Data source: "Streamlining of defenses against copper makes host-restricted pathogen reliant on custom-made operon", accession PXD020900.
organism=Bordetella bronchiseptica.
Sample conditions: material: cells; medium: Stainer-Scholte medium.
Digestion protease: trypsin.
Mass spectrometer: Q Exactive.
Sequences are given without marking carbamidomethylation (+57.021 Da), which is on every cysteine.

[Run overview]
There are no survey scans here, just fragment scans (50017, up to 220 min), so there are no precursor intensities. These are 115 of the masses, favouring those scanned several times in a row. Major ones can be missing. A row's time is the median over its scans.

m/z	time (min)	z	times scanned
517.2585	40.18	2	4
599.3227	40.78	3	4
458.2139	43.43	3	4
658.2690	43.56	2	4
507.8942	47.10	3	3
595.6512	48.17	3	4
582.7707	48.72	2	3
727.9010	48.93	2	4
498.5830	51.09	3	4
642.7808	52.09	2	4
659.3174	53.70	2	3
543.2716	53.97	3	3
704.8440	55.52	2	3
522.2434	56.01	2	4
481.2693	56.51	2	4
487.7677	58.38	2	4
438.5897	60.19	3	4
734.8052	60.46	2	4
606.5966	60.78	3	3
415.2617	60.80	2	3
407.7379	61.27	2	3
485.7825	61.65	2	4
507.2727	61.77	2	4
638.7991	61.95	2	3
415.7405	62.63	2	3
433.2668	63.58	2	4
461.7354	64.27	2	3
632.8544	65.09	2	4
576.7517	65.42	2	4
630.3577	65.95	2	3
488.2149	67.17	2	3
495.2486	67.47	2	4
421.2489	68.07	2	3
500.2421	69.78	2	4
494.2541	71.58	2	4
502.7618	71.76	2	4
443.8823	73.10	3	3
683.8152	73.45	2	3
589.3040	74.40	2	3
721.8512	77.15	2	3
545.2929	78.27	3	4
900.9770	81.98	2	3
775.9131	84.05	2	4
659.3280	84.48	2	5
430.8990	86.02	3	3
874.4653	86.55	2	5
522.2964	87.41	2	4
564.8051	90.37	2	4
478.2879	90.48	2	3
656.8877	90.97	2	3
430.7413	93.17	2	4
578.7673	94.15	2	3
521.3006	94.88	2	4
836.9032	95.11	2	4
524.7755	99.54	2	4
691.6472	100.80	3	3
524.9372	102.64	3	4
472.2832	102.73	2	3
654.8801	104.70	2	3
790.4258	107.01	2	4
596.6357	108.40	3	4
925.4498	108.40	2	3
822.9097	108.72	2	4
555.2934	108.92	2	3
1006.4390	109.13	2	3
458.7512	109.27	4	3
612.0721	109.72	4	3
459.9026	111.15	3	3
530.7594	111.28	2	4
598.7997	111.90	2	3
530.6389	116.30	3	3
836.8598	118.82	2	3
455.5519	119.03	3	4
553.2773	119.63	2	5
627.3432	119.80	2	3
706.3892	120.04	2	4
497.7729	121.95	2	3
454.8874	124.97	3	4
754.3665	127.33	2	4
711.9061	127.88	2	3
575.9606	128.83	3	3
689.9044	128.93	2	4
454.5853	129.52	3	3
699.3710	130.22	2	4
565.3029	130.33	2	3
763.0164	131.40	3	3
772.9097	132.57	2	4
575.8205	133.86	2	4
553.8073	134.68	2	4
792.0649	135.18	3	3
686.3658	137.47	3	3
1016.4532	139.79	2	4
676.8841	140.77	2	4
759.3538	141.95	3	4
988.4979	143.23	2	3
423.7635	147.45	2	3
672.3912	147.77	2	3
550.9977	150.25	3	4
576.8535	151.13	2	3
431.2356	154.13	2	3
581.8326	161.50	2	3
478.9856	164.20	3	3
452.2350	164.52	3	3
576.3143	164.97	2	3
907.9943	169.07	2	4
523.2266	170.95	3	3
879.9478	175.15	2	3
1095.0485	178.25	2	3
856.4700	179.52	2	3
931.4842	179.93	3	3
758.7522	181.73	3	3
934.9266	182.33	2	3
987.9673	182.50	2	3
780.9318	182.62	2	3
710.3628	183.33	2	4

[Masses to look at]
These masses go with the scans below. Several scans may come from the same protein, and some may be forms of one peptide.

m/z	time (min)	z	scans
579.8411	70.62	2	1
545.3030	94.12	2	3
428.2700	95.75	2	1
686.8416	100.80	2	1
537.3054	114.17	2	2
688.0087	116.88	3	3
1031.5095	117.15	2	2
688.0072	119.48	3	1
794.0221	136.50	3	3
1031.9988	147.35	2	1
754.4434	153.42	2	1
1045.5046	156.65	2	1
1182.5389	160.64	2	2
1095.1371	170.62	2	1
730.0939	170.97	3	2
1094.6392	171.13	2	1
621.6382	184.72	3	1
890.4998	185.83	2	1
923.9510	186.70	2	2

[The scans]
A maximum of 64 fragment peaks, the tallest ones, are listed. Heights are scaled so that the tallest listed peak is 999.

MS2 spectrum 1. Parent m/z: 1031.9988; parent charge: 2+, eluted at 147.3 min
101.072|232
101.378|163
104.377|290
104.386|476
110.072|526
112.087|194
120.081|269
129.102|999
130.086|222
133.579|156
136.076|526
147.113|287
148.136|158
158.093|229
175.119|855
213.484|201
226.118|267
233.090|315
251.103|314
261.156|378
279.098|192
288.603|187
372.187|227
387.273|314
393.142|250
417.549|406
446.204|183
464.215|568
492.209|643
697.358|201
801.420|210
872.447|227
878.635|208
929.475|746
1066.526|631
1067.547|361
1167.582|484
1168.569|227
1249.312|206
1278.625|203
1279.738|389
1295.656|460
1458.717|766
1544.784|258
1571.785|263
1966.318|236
What each peak is:
y1 +R 175.12
y3 +VL 387.27
y7 801.42
y8 +A 872.45
y9 +G 929.48
y10 +H 1066.53
y11 +T 1167.58
y12 +Q 1295.66
y13 +Y 1458.72
y14 +I 1571.79
b2 +N(deam)Y 279.10
b4 +GG 393.14
b5 +V 492.21
y1-NH3 158.09
y12-NH3 1278.63
a2 251.10
a5 464.22
immonium Q 101.07
immonium H 110.07
immonium R-NH3 112.09
immonium Y 136.08
Interpretation: N(deam)YGGVIYQTHGAANNDVLR (95%)
Protein: Oligopeptide ABC transporter, oligopeptide-binding protein (L490_3575, A0ABR4RJC3)

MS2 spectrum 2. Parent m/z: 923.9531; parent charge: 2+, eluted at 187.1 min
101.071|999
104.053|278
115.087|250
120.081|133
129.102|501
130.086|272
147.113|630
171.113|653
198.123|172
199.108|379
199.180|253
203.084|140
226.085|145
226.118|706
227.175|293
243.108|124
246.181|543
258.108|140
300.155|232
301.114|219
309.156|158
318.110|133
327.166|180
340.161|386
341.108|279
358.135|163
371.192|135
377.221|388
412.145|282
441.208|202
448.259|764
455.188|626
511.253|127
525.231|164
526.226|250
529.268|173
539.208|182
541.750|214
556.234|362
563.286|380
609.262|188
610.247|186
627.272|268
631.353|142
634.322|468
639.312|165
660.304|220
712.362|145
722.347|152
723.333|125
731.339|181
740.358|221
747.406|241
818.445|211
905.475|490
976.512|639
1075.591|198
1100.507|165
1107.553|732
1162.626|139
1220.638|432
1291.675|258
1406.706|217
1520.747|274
What each peak is:
y1 +K 147.11
y2 +V 246.18
y3 +M 377.22
y4 +A 448.26
y5 +D 563.29
y6 +A 634.32
y7 +L 747.41
y8 +A 818.45
y9 +S 905.48
y10 +A 976.51
y11 +M 1107.55
y12 +L 1220.64
y13 +A 1291.68
y14 +D 1406.71
y15 +N 1520.75
b2 +TP 199.11
b3 +Q 327.17
b4 +N 441.21
b5 +D 556.23
b6 +A 627.27
b7 +L 740.36
b11 1100.51
y1-H2O 129.10
y1-NH3 130.09
b3-H2O 309.16
b5-NH3 539.21
b6-H2O 609.26
b6-NH3 610.25
b7-H2O 722.35
b7-NH3 723.33
a2 171.11
a7 712.36
int PQ-CO 198.12
int MA 203.08
int PQ 226.12
int QN 243.11
int ADA 258.11
int DAL 300.16
int NDA 301.11
int DAM 318.11
int PQN 340.16
int QND 358.14
int ALAD 371.19
int PQND 455.19
int PQNDA 526.23
int PQNDAL 639.31
immonium Q 101.07
immonium M 104.05
Interpretation: TPQNDALMASALADAMVK (99%)
Protein: Oligopeptide ABC transporter, oligopeptide-binding protein (L490_3575, A0ABR4RJC3)

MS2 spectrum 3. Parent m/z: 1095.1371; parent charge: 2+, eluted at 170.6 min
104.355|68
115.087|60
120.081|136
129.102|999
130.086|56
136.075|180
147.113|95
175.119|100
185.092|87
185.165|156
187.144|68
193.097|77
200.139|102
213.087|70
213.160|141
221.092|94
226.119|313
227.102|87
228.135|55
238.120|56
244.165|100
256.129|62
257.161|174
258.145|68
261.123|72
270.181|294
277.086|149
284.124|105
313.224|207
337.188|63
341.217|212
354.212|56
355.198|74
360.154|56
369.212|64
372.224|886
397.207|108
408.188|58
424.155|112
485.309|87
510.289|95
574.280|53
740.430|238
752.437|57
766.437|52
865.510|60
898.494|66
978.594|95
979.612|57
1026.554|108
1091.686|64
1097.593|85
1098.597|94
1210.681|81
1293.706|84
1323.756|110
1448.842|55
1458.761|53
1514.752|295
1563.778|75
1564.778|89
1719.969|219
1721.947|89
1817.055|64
What each peak is:
y1 +K 147.11
y3 +PQ 372.22
y4 +L 485.31
y7 +PSA 740.43
y9 +GT 898.49
y11 +GA 1026.55
y12 +A 1097.59
y13 +I 1210.68
y14 +L 1323.76
y18 1719.97
b2 +LV 213.16
b3 +G 270.18
b4 +A 341.22
b8 752.44
b9 +I 865.51
b10 +L 978.59
b11 +I 1091.69
b16 1448.84
b20 1817.06
y1-H2O 129.10
y1-NH3 130.09
y2-H2O 257.16
y2-NH3 258.15
y3-H2O 354.21
y3-NH3 355.20
a2 185.17
a4 313.22
int PS 185.09
int AK 200.14
int PD 213.09
int PQ 226.12
int VGA 228.14
int GTP-H2O 238.12
int GTP 256.13
int PDA 284.12
int PSAL 369.21
int PDAI 397.21
int PDAIL 510.29
y12 13C 1098.60
Interpretation: LVGAKPDAILIAGAGTPSALPQK via the M+1 peak (99%)
Protein: Oligopeptide ABC transporter, oligopeptide-binding protein (L490_3575, A0ABR4RJC3)

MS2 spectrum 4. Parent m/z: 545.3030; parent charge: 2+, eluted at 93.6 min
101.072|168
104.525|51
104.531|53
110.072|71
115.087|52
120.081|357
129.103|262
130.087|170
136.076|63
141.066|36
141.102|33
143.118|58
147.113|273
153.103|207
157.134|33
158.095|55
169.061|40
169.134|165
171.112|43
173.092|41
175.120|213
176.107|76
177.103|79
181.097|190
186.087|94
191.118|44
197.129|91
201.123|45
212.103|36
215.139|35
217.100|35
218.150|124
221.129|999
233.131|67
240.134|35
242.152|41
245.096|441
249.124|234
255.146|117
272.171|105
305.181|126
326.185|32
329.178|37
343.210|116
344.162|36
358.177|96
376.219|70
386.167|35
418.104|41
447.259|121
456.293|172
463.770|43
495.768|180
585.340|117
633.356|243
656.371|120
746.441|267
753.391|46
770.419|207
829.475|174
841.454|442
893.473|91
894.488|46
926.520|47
What each peak is:
y1 +K 147.11
y2 +A 218.15
y3 +S 305.18
y4 +A 376.22
y5 +A 447.26
y7 +SV 633.36
y8 +I 746.44
y9 +M(ox) 893.47
y10++ +P 495.77
b2 +VP 197.13
b3 +M(ox) 344.16
y1-H2O 129.10
y1-NH3 130.09
y2-NH3 201.12
y9-CH4SO 829.48
y10-CH4SO++ 463.77
a2 169.13
int VAA 242.15
int PM(ox)I 358.18
Interpretation: VPM(ox)ISVAASAK (99%)
Protein: Oligopeptide ABC transporter, oligopeptide-binding protein (L490_3575, A0ABR4RJC3)
Probably mixed in: TFANAEIAPR (2+, m/z 545.29): y1 175.12, b2 249.12, y2 272.17, y3 343.21, y4 456.29, y6 656.37, y7 770.42, y8 841.45

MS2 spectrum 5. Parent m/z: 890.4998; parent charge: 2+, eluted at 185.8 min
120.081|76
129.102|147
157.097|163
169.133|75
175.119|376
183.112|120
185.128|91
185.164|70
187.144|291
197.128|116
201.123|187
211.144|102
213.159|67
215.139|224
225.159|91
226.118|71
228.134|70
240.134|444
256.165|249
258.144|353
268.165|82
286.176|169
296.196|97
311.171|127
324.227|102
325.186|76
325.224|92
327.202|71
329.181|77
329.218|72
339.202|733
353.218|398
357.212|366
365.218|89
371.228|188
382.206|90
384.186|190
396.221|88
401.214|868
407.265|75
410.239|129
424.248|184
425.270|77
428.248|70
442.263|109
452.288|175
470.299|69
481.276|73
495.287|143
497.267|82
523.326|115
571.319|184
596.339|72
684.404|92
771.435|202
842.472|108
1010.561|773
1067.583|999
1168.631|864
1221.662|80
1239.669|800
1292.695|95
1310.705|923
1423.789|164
What each peak is:
y1 +R 175.12
y3 +PE 401.21
y5 +GI 571.32
y6 +L 684.40
y7 +S 771.44
y8 +A 842.47
y10 +PA 1010.56
y11 +G 1067.58
y12 +T 1168.63
y13 +A 1239.67
y14 +A 1310.71
y15 +I 1423.79
b2 +VG 157.10
b3 +V 256.17
b4 +T 357.21
b5 +I 470.30
y3-NH3 384.19
y4-NH3 497.27
y13-H2O 1221.66
y14-H2O 1292.70
b4-H2O 339.20
b5-H2O 452.29
b6-H2O 523.33
a2 129.10
a4 329.22
int VT-H2O 183.11
int IA 185.13
int TI-CO 187.14
int TI-H2O 197.13
int VT 201.12
int IP 211.14
int TI 215.14
int GPA 226.12
int PAA 240.13
int GVT 258.14
int GIP 268.17
int TIA 286.18
int ASLG 329.18
int GVTI 371.23
Interpretation: VGVTIAATGPAASLGIPER (99%)
Protein: Oligopeptide ABC transporter, oligopeptide-binding protein (L490_3575, A0ABR4RJC3)

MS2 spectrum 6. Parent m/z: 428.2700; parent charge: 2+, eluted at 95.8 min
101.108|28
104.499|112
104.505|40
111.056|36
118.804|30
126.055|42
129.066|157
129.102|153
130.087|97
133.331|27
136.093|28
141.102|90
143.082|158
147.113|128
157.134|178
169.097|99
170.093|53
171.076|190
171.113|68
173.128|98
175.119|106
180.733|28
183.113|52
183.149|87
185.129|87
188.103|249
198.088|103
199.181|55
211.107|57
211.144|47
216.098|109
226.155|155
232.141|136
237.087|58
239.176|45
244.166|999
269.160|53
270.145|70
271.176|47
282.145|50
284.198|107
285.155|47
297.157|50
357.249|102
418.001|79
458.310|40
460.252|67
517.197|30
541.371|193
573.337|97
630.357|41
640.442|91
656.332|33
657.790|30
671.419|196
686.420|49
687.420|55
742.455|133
What each peak is:
y1 +K 147.11
y2 +P 244.17
y3 +L 357.25
y5 +AL 541.37
y6 +V 640.44
b2 +NT 216.10
y1-H2O 129.10
y1-NH3 130.09
y2-H2O 226.16
b2-H2O 198.09
b3-H2O 297.16
a2 188.10
int VAL 284.20
immonium K 101.11
Interpretation: NTVALLPK (90%)
Protein: Oligopeptide ABC transporter, oligopeptide-binding protein (L490_3575, A0ABR4RJC3)

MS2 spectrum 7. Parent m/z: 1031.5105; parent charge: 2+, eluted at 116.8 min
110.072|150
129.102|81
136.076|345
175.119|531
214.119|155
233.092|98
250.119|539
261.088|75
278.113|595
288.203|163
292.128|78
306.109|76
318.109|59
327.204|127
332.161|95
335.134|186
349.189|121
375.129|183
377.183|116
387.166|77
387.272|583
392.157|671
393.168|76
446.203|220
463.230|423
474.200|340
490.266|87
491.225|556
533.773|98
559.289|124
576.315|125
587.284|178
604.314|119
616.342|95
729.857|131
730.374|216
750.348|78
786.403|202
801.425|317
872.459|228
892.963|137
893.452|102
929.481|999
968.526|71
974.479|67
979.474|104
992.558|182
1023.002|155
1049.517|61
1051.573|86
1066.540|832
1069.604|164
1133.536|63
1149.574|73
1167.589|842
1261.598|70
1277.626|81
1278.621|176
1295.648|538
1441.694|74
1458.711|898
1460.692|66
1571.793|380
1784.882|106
Against scan 1, this peptide measures about 0.98 Da lighter. Recurring here: that scan's y7, y8, y9, y10, y11, y12, y13 and y14. Moved by the same mass: that scan's b2 to 278.11, b4 to 392.16, b5 to 491.23.
What each peak is:
y1 +R 175.12
y2 +L 288.20
y3 +V 387.27
y5 +ND 616.34
y7 +AN 801.43
y8 +A 872.46
y9 +G 929.48
y10 +H 1066.54
y10++ 533.77
y11 +T 1167.59
y12 +Q 1295.65
y13 +Y 1458.71
y13++ 729.86
y14 +I 1571.79
y14++ 786.40
y17++ +GGV 892.96
y18++ +Y 974.48
b2 +NY 278.11
b3 +G 335.13
b4 +G 392.16
b5 +V 491.23
b6 +I 604.31
b10 1133.54
b12 +GA 1261.60
y10-NH3 1049.52
y11-H2O 1149.57
y12-H2O 1277.63
y12-NH3 1278.62
y13-NH3 1441.69
b2-NH3 261.09
b3-NH3 318.11
b4-NH3 375.13
b5-NH3 474.20
b6-NH3 587.28
b7-NH3 750.35
a2 250.12
a5 463.23
a6 576.32
p-NH3++ 1023.00
int GGV 214.12
int YQ 292.13
int GGVI 327.20
int YGGV 377.18
immonium H 110.07
immonium Y 136.08
Interpretation: NYGGVIYQTHGAANNDVLR (99%)
Protein: Oligopeptide ABC transporter, oligopeptide-binding protein (L490_3575, A0ABR4RJC3)

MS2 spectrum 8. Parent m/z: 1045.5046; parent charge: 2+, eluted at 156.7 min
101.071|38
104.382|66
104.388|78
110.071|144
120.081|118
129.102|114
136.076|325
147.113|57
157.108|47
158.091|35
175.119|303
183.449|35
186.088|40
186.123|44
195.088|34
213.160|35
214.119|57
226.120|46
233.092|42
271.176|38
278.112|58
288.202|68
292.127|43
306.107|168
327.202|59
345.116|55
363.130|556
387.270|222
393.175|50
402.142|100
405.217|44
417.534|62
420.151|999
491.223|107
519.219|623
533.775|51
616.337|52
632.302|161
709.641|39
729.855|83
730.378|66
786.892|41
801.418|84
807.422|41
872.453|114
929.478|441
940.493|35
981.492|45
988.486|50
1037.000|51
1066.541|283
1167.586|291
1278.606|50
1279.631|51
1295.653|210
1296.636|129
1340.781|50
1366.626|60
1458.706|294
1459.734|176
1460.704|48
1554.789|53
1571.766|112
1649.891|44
Against scan 7, this peptide measures about 27.99 Da heavier. The peaks in common include that scan's y8, y9, y10, y10++, y11, y12, y13 and y13++. Shifted by that mass: that scan's b2 to 306.11, b3 to 363.13, b4 to 420.15, b5 to 519.22, b6 to 632.30.
What each peak is:
y1 +R 175.12
y2 +L 288.20
y3 +V 387.27
y5 +ND 616.34
y6 +N 730.38
y7 +A 801.42
y8 +A 872.45
y9 +G 929.48
y10 +H 1066.54
y10++ 533.78
y11 +T 1167.59
y12 +Q 1295.65
y13 +Y 1458.71
y13++ 729.86
b2 +(fo)-NY 306.11
b3 +G 363.13
b4 +G 420.15
b5 +V 519.22
b6 +I 632.30
y1-H2O 157.11
y1-NH3 158.09
y2-NH3 271.18
y12-NH3 1278.61
b3-H2O 345.12
b4-H2O 402.14
a2 278.11
a5 491.22
p-NH3++ 1037.00
int AN 186.09
int HG 195.09
int VI 213.16
int GGV 214.12
int YQ 292.13
int GGVI 327.20
int YQT 393.18
immonium Q 101.07
immonium H 110.07
immonium Y 136.08
Interpretation: (fo)-NYGGVIYQTHGAANNDVLR (90%)
Protein: Oligopeptide ABC transporter, oligopeptide-binding protein (L490_3575, A0ABR4RJC3)

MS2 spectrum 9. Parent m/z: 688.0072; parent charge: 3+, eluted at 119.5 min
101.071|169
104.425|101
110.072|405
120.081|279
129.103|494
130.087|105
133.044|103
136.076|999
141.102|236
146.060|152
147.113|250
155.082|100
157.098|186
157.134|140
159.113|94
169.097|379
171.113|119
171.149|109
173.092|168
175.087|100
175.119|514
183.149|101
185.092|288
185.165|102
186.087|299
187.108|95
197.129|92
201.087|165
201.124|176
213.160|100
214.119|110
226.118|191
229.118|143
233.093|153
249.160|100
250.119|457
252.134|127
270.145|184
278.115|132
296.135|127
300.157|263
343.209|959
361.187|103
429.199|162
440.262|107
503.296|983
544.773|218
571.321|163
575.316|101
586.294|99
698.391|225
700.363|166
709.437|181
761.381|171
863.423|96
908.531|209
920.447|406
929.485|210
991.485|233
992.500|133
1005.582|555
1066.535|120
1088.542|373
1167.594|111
Same neutral mass as scan 7, at another charge, but 3 min later. The peaks in common include that scan's b2, y1, y9, y10 and y11.
What each peak is:
y1 +R 175.12
y9 929.49
y10 +H 1066.54
y11 +T 1167.59
b2 +NY 278.12
b6-H2O 586.29
a2 250.12
int GGV 214.12
int THG 296.14
immonium Q 101.07
immonium H 110.07
immonium Y 136.08
Interpretation: NYGGVIYQTHGAANNDVLR (90%)
Protein: Oligopeptide ABC transporter, oligopeptide-binding protein (L490_3575, A0ABR4RJC3)

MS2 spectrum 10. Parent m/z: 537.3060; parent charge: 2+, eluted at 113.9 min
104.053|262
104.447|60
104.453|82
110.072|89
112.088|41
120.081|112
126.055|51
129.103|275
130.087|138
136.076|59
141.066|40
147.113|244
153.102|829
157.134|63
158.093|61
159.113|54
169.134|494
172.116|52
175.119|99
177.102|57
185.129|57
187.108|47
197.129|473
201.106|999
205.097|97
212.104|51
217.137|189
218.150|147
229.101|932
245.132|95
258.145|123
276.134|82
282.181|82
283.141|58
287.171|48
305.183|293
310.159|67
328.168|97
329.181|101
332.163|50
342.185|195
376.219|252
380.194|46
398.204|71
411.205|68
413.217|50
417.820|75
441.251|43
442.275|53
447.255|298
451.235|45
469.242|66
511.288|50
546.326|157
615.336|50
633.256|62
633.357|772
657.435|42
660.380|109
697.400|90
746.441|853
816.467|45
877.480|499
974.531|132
Compared with scan 4, this peptide measures about 15.99 Da lighter. Recurring here: that scan's b2, y1, y2, y3, y4, y5, y7 and y8. Moved by the same mass: that scan's b3 to 328.17, y9 to 877.48.
What each peak is:
y1 +K 147.11
y2 +A 218.15
y3 +S 305.18
y4 +A 376.22
y5 +A 447.26
y6 +V 546.33
y7 +S 633.36
y8 +I 746.44
y9 +M 877.48
y10 +P 974.53
b2 +VP 197.13
b3 +M 328.17
b4 +I 441.25
y1-H2O 129.10
y1-NH3 130.09
y3-H2O 287.17
b3-H2O 310.16
a2 169.13
int SV-CO 159.11
int SV 187.11
int PM-CO 201.11
int MI-CO 217.14
int PM 229.10
int MI 245.13
int SVA 258.15
int SVAA 329.18
int MIS 332.16
int PMI 342.19
immonium M 104.05
Interpretation: VPMISVAASAK (99%)
Protein: Oligopeptide ABC transporter, oligopeptide-binding protein (L490_3575, A0ABR4RJC3)

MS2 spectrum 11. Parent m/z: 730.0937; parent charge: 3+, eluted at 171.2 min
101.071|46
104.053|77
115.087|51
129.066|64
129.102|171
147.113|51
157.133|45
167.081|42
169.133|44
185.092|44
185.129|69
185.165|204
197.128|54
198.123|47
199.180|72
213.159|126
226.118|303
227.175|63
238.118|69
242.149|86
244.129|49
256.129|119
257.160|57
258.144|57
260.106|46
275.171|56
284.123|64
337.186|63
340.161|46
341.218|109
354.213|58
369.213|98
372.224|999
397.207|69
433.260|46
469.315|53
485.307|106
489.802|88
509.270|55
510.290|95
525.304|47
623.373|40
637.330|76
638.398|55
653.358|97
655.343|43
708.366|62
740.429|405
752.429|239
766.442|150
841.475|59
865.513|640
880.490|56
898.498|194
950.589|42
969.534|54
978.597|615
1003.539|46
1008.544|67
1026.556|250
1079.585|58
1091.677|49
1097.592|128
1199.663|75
What each peak is:
y1 +K 147.11
y2 +Q 275.17
y3 +P 372.22
y4 +L 485.31
y7 +PSA 740.43
y8 +T 841.48
y9 +G 898.50
y10 +A 969.53
y11 +G 1026.56
y12 +A 1097.59
b2 +LV 213.16
b4 +GA 341.22
b5 +K 469.32
b8 +PDA 752.43
b9 +I 865.51
b9++ 433.26
b10 +L 978.60
b10++ 489.80
b11 +I 1091.68
y1-H2O 129.10
y2-H2O 257.16
y2-NH3 258.14
y3-H2O 354.21
y9-H2O 880.49
y11-H2O 1008.54
y12-H2O 1079.59
a2 185.17
int GA 129.07
int AI-CO 157.13
int PS-H2O 167.08
int PS 185.09
int AI 185.13
int PQ-CO 198.12
int IL-CO 199.18
int PQ 226.12
int IL 227.18
int GTP-H2O 238.12
int IAG 242.15
int GTP 256.13
int PDA 284.12
int PSAL 369.21
int PDAI 397.21
int PDAIL 510.29
int PDAILI 623.37
immonium Q 101.07
Interpretation: LVGAKPDAILIAGAGTPSALPQK (98%)
Protein: Oligopeptide ABC transporter, oligopeptide-binding protein (L490_3575, A0ABR4RJC3)

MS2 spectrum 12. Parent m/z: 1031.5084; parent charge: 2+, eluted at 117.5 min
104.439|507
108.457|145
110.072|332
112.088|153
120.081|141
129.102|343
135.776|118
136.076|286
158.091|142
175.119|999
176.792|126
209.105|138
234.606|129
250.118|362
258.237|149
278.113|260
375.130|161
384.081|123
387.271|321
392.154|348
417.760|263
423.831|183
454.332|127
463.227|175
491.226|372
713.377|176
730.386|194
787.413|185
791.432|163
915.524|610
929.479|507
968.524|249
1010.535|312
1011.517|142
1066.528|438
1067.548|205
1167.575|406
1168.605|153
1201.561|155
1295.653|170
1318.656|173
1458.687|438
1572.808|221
The same neutral mass as scan 9, in a different charge state, but 2 min earlier. The peaks in common include scan 9's b2, y1, y9, y10 and y11.
What each peak is:
y1 +R 175.12
y3 +VL 387.27
y6 +NND 730.39
y9 +GAA 929.48
y10 +H 1066.53
y11 +T 1167.58
y12 +Q 1295.65
y13 +Y 1458.69
b2 +NY 278.11
b4 +GG 392.15
b5 +V 491.23
y1-NH3 158.09
b4-NH3 375.13
a2 250.12
a5 463.23
immonium H 110.07
immonium R-NH3 112.09
immonium Y 136.08
Interpretation: NYGGVIYQTHGAANNDVLR (99%)
Protein: Oligopeptide ABC transporter, oligopeptide-binding protein (L490_3575, A0ABR4RJC3)

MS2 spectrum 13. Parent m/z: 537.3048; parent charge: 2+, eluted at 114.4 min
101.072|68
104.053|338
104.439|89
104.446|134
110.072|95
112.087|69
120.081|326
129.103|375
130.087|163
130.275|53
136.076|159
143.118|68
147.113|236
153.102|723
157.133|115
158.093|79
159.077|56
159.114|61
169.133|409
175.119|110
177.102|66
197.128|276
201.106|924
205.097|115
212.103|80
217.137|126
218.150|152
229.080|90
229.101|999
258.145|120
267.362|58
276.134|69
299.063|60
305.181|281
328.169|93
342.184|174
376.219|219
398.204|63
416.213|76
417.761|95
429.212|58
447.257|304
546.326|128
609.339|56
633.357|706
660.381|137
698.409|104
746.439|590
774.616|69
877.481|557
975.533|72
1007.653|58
Same precursor as scan 10. Shared peaks include that scan's y2, y3, y4, y5, y6, y7, y8 and y9.
What each peak is:
y1 +K 147.11
y2 +A 218.15
y3 +S 305.18
y4 +A 376.22
y5 +A 447.26
y6 +V 546.33
y7 +S 633.36
y8 +I 746.44
y9 +M 877.48
b2 +VP 197.13
b3 +M 328.17
y1-H2O 129.10
y1-NH3 130.09
b6-H2O 609.34
a2 169.13
int AS 159.08
int PM-CO 201.11
int PM 229.10
int SVA 258.15
int PMI 342.18
immonium M 104.05
Interpretation: VPMISVAASAK (99%)
Protein: Oligopeptide ABC transporter, oligopeptide-binding protein (L490_3575, A0ABR4RJC3)

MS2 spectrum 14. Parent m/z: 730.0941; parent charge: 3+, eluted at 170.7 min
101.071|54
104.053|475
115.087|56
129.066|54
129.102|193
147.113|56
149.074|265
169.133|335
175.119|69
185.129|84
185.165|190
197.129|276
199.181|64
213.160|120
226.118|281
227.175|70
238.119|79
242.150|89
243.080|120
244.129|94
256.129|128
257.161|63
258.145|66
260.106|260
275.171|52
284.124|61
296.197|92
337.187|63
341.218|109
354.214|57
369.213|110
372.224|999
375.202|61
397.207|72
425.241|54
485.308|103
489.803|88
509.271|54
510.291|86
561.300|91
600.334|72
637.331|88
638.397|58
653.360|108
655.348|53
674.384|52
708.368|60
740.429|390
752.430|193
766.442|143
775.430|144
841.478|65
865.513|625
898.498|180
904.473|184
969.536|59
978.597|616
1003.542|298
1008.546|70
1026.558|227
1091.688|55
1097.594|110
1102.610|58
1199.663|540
Same precursor as scan 11. Shared peaks include that scan's y3, y4, y7, y8, y9, y10, y11 and y12.
What each peak is:
y1 +K 147.11
y2 +Q 275.17
y3 +P 372.22
y4 +L 485.31
y7 +PSA 740.43
y8 +T 841.48
y9 +G 898.50
y10 +A 969.54
y11 +G 1026.56
y12 +A 1097.59
b2 +LV 213.16
b4 +GA 341.22
b8 752.43
b9 +I 865.51
b10 +L 978.60
b10++ 489.80
b11 +I 1091.69
y1-H2O 129.10
y2-H2O 257.16
y2-NH3 258.15
y3-H2O 354.21
y11-H2O 1008.55
a2 185.17
int GA 129.07
int AI 185.13
int IL-CO 199.18
int PQ 226.12
int IL 227.18
int GTP-H2O 238.12
int IAG 242.15
int GTP 256.13
int PDA 284.12
int PSAL 369.21
int PDAI 397.21
int PDAIL 510.29
immonium Q 101.07
Interpretation: LVGAKPDAILIAGAGTPSALPQK (95%)
Protein: Oligopeptide ABC transporter, oligopeptide-binding protein (L490_3575, A0ABR4RJC3)
Probably mixed in: MQPVVETLSGLER (2+, m/z 729.88): y1 175.12, b2 260.11, y5 561.30, y6 674.38, y7 775.43, y8 904.47, y9 1003.54, y10 1102.61, y11 1199.66

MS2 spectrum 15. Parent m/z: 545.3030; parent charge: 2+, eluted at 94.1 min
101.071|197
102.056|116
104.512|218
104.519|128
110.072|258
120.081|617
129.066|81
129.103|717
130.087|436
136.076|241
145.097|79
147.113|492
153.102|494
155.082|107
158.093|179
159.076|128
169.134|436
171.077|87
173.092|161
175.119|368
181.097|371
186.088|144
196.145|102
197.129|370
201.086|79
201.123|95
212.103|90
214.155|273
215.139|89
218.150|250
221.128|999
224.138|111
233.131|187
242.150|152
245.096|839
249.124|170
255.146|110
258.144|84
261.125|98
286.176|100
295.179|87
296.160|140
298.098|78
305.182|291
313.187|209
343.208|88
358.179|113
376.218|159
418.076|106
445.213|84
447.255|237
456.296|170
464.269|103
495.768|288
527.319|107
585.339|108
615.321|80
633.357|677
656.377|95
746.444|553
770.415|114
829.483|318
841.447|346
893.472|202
The same precursor as scan 4. Shared peaks include scan 4's y2, y3, y4, y5, y7, y8, y9 and y10++.
What each peak is:
y1 +K 147.11
y2 +A 218.15
y3 +S 305.18
y4 +A 376.22
y5 +A 447.26
y7 +SV 633.36
y8 +I 746.44
y9 +M(ox) 893.47
y10++ +P 495.77
b2 +VP 197.13
y1-H2O 129.10
y1-NH3 130.09
y2-NH3 201.12
y9-CH4SO 829.48
a2 169.13
int VAA 242.15
int SVA 258.14
int PM(ox)I 358.18
int PM(ox)IS 445.21
int PM(ox)ISVA 615.32
Interpretation: VPM(ox)ISVAASAK (99%)
Protein: Oligopeptide ABC transporter, oligopeptide-binding protein (L490_3575, A0ABR4RJC3)

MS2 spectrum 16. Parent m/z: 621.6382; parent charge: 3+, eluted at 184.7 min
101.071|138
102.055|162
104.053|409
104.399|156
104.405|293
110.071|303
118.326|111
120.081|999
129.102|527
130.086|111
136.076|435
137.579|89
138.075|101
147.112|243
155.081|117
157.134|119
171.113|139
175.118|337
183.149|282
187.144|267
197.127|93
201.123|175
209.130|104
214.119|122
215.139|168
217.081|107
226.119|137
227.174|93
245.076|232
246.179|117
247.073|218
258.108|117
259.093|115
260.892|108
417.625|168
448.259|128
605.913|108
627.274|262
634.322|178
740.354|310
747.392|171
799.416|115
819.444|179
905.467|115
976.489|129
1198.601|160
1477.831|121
Compared with scan 2, the neutral mass is about 16.00 Da heavier. Recurring here: scan 2's b6, b7, y1, y2, y4, y6, y7 and y9.
What each peak is:
y1 +K 147.11
y2 +V 246.18
y4 +AM 448.26
y6 +AD 634.32
y7 +L 747.39
y9 +SA 905.47
b6 627.27
b7 +L 740.35
y1-H2O 129.10
y1-NH3 130.09
a2 171.11
int ADA 258.11
immonium Q 101.07
immonium M 104.05
Interpretation: TPQNDALM(ox)ASALADAMVK (90%)
Protein: Oligopeptide ABC transporter, oligopeptide-binding protein (L490_3575, A0ABR4RJC3)

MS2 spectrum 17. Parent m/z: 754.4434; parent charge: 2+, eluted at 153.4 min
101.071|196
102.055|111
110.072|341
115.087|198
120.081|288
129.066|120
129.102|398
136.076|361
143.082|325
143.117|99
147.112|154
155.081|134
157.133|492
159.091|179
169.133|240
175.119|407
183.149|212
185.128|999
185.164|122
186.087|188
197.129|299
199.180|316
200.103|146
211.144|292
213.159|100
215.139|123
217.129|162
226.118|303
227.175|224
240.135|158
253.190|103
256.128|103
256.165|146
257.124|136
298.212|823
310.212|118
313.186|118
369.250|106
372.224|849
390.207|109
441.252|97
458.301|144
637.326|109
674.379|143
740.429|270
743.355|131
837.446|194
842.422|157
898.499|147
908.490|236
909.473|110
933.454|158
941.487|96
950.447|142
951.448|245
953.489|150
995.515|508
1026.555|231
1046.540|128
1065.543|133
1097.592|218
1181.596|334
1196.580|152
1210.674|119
Relative to scan 11, this peptide measures about 680.39 Da lighter. The peaks in common include scan 11's y1, y3, y7, y9, y11 and y12. Shifted by that mass: scan 11's b9 to 185.13 (b2 here), b10 to 298.21 (b3 here).
What each peak is:
y1 +K 147.11
y3 +PQ 372.22
y7 740.43
y9 +GT 898.50
y11 +GA 1026.56
y12 +A 1097.59
y13 +I 1210.67
b2 +AI 185.13
b3 +L 298.21
y1-H2O 129.10
a2 157.13
int GAG 186.09
int AGA 200.10
int GTP 256.13
int AGAG 257.12
int IAGA 313.19
immonium Q 101.07
Interpretation: AILIAGAGTPSALPQK (99%)
Protein: Oligopeptide ABC transporter, oligopeptide-binding protein (L490_3575, A0ABR4RJC3)

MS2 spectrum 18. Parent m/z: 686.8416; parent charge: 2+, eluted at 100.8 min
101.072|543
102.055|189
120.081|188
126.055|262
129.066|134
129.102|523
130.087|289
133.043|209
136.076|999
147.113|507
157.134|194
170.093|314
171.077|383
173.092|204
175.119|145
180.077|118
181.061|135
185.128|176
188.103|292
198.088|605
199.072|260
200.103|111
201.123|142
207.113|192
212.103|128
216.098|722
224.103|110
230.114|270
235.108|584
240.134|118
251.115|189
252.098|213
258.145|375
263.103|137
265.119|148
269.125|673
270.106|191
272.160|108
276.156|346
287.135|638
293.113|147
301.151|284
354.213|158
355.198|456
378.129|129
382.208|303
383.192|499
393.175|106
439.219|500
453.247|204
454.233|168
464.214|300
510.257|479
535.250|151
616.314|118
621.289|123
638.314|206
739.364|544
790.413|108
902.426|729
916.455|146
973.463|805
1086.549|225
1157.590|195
What each peak is:
y1 +K 147.11
y2 +E 276.16
y3 +Y 439.22
y4 +A 510.26
y5 +Q 638.31
y6 +T 739.36
y7 +Y 902.43
y8 +A 973.46
y9 +L 1086.55
y10 +A 1157.59
b2 +QS 216.10
b3 +A 287.14
y1-H2O 129.10
y1-NH3 130.09
y2-H2O 258.15
y5-NH3 621.29
b2-H2O 198.09
b2-NH3 199.07
b3-H2O 269.13
b3-NH3 270.11
b4-H2O 382.21
b4-NH3 383.19
b5-H2O 453.25
b5-NH3 454.23
b6-H2O 616.31
b9-H2O 916.46
a1 101.07
a2 188.10
int AL-CO 157.13
int AL 185.13
int QA 200.10
int AY-CO 207.11
int TQ-H2O 212.10
int TQ 230.11
int AY 235.11
int YT 265.12
int SAL 272.16
int YE 293.11
int TQA 301.15
int YTQ 393.18
int AYTQ 464.21
immonium E 102.06
immonium Y 136.08
Interpretation: QSALAYTQAYEK (99%)
Protein: Oligopeptide ABC transporter, oligopeptide-binding protein (L490_3575, A0ABR4RJC3)

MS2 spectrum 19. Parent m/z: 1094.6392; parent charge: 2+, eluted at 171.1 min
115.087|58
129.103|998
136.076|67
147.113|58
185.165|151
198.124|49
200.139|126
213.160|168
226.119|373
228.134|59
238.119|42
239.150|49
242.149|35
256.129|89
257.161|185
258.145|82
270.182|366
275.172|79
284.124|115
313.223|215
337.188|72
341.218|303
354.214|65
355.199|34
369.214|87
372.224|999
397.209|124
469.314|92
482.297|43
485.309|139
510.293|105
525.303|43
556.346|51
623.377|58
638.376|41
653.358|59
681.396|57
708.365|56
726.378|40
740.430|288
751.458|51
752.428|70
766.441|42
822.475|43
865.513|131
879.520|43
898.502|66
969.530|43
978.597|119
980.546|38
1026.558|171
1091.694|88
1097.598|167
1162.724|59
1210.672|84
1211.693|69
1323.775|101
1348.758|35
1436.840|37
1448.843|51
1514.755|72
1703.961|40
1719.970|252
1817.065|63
Same neutral mass as scan 14, in a different charge state and at about the same time. The peaks in common include that scan's y2, y3, y4, y7, y9, y10, y11 and y12.
What each peak is:
y1 +K 147.11
y2 +Q 275.17
y3 +P 372.22
y4 +L 485.31
y5 +A 556.35
y7 +PS 740.43
y9 +GT 898.50
y10 +A 969.53
y11 +G 1026.56
y12 +A 1097.60
y13 +I 1210.67
y14 +L 1323.78
y15 +I 1436.84
y18 +PDA 1719.97
b2 +LV 213.16
b3 +G 270.18
b4 +A 341.22
b5 +K 469.31
b7 +PD 681.40
b8 +A 752.43
b9 +I 865.51
b10 +L 978.60
b11 +I 1091.69
b12 +A 1162.72
b16 1448.84
b19 +PSA 1703.96
b20 +L 1817.07
y1-H2O 129.10
y2-H2O 257.16
y2-NH3 258.15
y3-H2O 354.21
y3-NH3 355.20
a2 185.17
a4 313.22
int PQ-CO 198.12
int AK 200.14
int PQ 226.12
int VGA 228.13
int GTP-H2O 238.12
int IAG 242.15
int GTP 256.13
int PDA 284.12
int PSAL 369.21
int PDAI 397.21
int PDAIL 510.29
int PDAILI 623.38
Interpretation: LVGAKPDAILIAGAGTPSALPQK (99%)
Protein: Oligopeptide ABC transporter, oligopeptide-binding protein (L490_3575, A0ABR4RJC3)

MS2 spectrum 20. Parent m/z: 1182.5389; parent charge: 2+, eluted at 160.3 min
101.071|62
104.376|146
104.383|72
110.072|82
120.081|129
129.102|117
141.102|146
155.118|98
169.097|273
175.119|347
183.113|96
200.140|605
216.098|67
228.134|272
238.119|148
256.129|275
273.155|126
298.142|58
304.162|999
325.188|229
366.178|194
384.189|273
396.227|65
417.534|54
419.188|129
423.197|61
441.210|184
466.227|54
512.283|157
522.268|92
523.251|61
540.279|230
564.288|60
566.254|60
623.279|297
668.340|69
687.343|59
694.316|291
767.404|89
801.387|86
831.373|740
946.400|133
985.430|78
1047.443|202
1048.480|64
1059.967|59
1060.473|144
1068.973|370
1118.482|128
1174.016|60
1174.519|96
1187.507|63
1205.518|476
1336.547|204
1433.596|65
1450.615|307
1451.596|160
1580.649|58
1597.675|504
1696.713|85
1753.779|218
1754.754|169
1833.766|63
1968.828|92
What each peak is:
y1 +R 175.12
y2 +E 304.16
y3 +D 419.19
y4 +F 566.25
y5 +G 623.28
y6 +A 694.32
y7 +H 831.37
y8 +D 946.40
y9 +T 1047.44
y10 +A 1118.48
y11 +S 1205.52
y12 +M 1336.55
y13 +N 1450.62
y14 +F 1597.68
y16 +GV 1753.78
y18 +SQ 1968.83
y20++ +PA 1068.97
b2 +NL 228.13
b3 +P 325.19
b4 +A 396.23
b7 +SQG 668.34
b8 +V 767.40
y11-H2O 1187.51
y14-NH3 1580.65
y20-H2O++ 1059.97
y20-NH3++ 1060.47
b5-NH3 466.23
a2 200.14
p-NH3++ 1174.02
int PA-CO 141.10
int PA 169.10
int SQ 216.10
int PAS-H2O 238.12
int PAS 256.13
int PASQ 384.19
int PASQG 441.21
int PASQGV 540.28
immonium Q 101.07
immonium H 110.07
immonium F 120.08
p-NH3++ 13C 1174.52
Interpretation: NLPASQGVFNMSATDHAGFDER (99%)
Protein: Oligopeptide ABC transporter, oligopeptide-binding protein (L490_3575, A0ABR4RJC3)

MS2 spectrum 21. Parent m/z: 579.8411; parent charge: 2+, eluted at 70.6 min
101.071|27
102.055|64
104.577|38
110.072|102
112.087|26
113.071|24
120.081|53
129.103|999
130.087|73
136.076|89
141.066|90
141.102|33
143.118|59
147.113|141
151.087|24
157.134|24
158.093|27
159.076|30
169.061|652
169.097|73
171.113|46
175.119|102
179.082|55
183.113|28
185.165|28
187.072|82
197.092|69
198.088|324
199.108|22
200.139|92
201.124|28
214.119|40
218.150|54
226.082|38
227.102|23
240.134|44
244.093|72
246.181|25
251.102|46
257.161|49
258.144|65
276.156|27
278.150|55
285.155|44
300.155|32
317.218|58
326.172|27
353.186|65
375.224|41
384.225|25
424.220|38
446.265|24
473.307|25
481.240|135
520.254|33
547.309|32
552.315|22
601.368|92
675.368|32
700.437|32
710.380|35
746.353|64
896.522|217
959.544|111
What each peak is:
y1 +K 147.11
y2 +E 276.16
y3 +V 375.22
y4 +A 446.27
y5 +T 547.31
y9 959.54
b2 +AK 200.14
b3 +G 257.16
y1-H2O 129.10
y1-NH3 130.09
y2-H2O 258.14
b2-NH3 183.11
b3-NH3 240.13
immonium E 102.06
Interpretation: AKGIEITAVEK (90%)
Protein: Oligopeptide ABC transporter, oligopeptide-binding protein (L490_3575, A0ABR4RJC3)

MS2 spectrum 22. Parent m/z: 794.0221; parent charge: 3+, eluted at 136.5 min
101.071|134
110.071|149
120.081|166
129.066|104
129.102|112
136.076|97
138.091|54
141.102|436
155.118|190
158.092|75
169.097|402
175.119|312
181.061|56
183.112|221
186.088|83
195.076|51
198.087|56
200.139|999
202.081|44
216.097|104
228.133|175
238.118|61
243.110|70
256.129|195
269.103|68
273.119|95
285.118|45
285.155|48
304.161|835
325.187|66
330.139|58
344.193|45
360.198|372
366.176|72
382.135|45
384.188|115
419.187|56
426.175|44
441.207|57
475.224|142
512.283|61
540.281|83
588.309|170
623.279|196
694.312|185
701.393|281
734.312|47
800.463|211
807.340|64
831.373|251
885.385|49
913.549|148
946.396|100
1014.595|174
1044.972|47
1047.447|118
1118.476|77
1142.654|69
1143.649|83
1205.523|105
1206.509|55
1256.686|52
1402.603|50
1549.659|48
Relative to scan 20, this peptide measures about 15.98 Da heavier. Shared peaks include that scan's y3, y5, y6, y7, y8, y9, y10 and y11.
What each peak is:
y1 +R 175.12
y2 +E 304.16
y3 +D 419.19
y5 +GF 623.28
y6 +A 694.31
y7 +H 831.37
y8 +D 946.40
y9 +T 1047.45
y10 +A 1118.48
y11 +S 1205.52
y14++ +FNM(ox) 807.34
y16++ +GV 885.39
b2 +NL 228.13
b3 +P 325.19
y1-NH3 158.09
y13-CH4SO 1402.60
y14-CH4SO 1549.66
a2 200.14
int AG 129.07
int PA-CO 141.10
int PA 169.10
int QG 186.09
int SQ-H2O 198.09
int SQ 216.10
int PAS-H2O 238.12
int PAS 256.13
int SQG 273.12
int QGV 285.16
int PASQ 384.19
int PASQG 441.21
int PASQGV 540.28
immonium Q 101.07
immonium H 110.07
immonium F 120.08
Interpretation: NLPASQGVFNM(ox)SATDHAGFDER (99%)
Protein: Oligopeptide ABC transporter, oligopeptide-binding protein (L490_3575, A0ABR4RJC3)

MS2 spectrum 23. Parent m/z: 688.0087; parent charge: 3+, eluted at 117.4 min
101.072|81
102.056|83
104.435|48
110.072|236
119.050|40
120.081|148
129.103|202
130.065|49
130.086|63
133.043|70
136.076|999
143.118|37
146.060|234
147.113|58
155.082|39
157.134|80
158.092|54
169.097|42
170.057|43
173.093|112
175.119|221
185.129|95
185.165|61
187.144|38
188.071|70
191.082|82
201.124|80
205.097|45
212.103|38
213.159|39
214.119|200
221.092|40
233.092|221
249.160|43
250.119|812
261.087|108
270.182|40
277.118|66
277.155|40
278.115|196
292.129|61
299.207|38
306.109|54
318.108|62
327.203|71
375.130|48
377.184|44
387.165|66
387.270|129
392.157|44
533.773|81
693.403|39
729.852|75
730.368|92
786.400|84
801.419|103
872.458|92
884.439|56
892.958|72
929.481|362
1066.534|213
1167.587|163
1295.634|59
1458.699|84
Same neutral mass as scan 12, in a different charge state and at about the same time. Recurring here: that scan's b4, y1, y3, y9, y10, y11, y12 and y13.
What each peak is:
y1 +R 175.12
y3 +VL 387.27
y7 801.42
y8 +A 872.46
y9 +G 929.48
y10 +H 1066.53
y10++ 533.77
y11 +T 1167.59
y12 +Q 1295.63
y13 +Y 1458.70
y13++ 729.85
y14++ +I 786.40
y17++ +GGV 892.96
b2 +NY 278.12
b4 +GG 392.16
y1-NH3 158.09
y17-NH3++ 884.44
b2-NH3 261.09
b3-NH3 318.11
b4-NH3 375.13
a2 250.12
int VI-CO 185.17
int VI 213.16
int GGV 214.12
int YG 221.09
int IY-CO 249.16
int GVI 270.18
int IY 277.16
int YQ 292.13
int GGVI 327.20
int YGGV 377.18
immonium Q 101.07
immonium H 110.07
immonium Y 136.08
Interpretation: NYGGVIYQTHGAANNDVLR (99%)
Protein: Oligopeptide ABC transporter, oligopeptide-binding protein (L490_3575, A0ABR4RJC3)

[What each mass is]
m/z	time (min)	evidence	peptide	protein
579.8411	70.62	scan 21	AKGIEITAVEK	Oligopeptide ABC transporter, oligopeptide-binding protein (A0ABR4RJC3)
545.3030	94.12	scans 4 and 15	VPM(ox)ISVAASAK	Oligopeptide ABC transporter, oligopeptide-binding protein (A0ABR4RJC3)
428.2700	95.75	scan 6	NTVALLPK	Oligopeptide ABC transporter, oligopeptide-binding protein (A0ABR4RJC3)
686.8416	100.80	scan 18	QSALAYTQAYEK	Oligopeptide ABC transporter, oligopeptide-binding protein (A0ABR4RJC3)
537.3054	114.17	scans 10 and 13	VPMISVAASAK	Oligopeptide ABC transporter, oligopeptide-binding protein (A0ABR4RJC3)
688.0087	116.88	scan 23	NYGGVIYQTHGAANNDVLR	Oligopeptide ABC transporter, oligopeptide-binding protein (A0ABR4RJC3)
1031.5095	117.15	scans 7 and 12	NYGGVIYQTHGAANNDVLR	Oligopeptide ABC transporter, oligopeptide-binding protein (A0ABR4RJC3)
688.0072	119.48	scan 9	NYGGVIYQTHGAANNDVLR	Oligopeptide ABC transporter, oligopeptide-binding protein (A0ABR4RJC3)
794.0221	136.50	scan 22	NLPASQGVFNM(ox)SATDHAGFDER	Oligopeptide ABC transporter, oligopeptide-binding protein (A0ABR4RJC3)
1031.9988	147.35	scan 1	N(deam)YGGVIYQTHGAANNDVLR	Oligopeptide ABC transporter, oligopeptide-binding protein (A0ABR4RJC3)
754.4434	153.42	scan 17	AILIAGAGTPSALPQK	Oligopeptide ABC transporter, oligopeptide-binding protein (A0ABR4RJC3)
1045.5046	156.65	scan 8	(fo)-NYGGVIYQTHGAANNDVLR	Oligopeptide ABC transporter, oligopeptide-binding protein (A0ABR4RJC3)
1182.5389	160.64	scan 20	NLPASQGVFNMSATDHAGFDER	Oligopeptide ABC transporter, oligopeptide-binding protein (A0ABR4RJC3)
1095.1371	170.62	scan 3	LVGAKPDAILIAGAGTPSALPQK via the M+1 peak	Oligopeptide ABC transporter, oligopeptide-binding protein (A0ABR4RJC3)
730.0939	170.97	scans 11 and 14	LVGAKPDAILIAGAGTPSALPQK	Oligopeptide ABC transporter, oligopeptide-binding protein (A0ABR4RJC3)
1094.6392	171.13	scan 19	LVGAKPDAILIAGAGTPSALPQK	Oligopeptide ABC transporter, oligopeptide-binding protein (A0ABR4RJC3)
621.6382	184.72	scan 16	TPQNDALM(ox)ASALADAMVK	Oligopeptide ABC transporter, oligopeptide-binding protein (A0ABR4RJC3)
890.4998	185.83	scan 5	VGVTIAATGPAASLGIPER	Oligopeptide ABC transporter, oligopeptide-binding protein (A0ABR4RJC3)
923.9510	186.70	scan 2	TPQNDALMASALADAMVK	Oligopeptide ABC transporter, oligopeptide-binding protein (A0ABR4RJC3)

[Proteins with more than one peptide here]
- Scans 1, 2, 3, 4, 5, 6, 7, 8, 9, 10, 11, 12, 13, 14, 15, 16, 17, 18, 19, 20, 21, 22 and 23: 10 peptides of Oligopeptide ABC transporter, oligopeptide-binding protein (L490_3575, A0ABR4RJC3). These scans cover residues 28-54, 112-122, 137-154, 183-193, 208-230, 236-254, 284-295 and 348-369 of its 387 residues.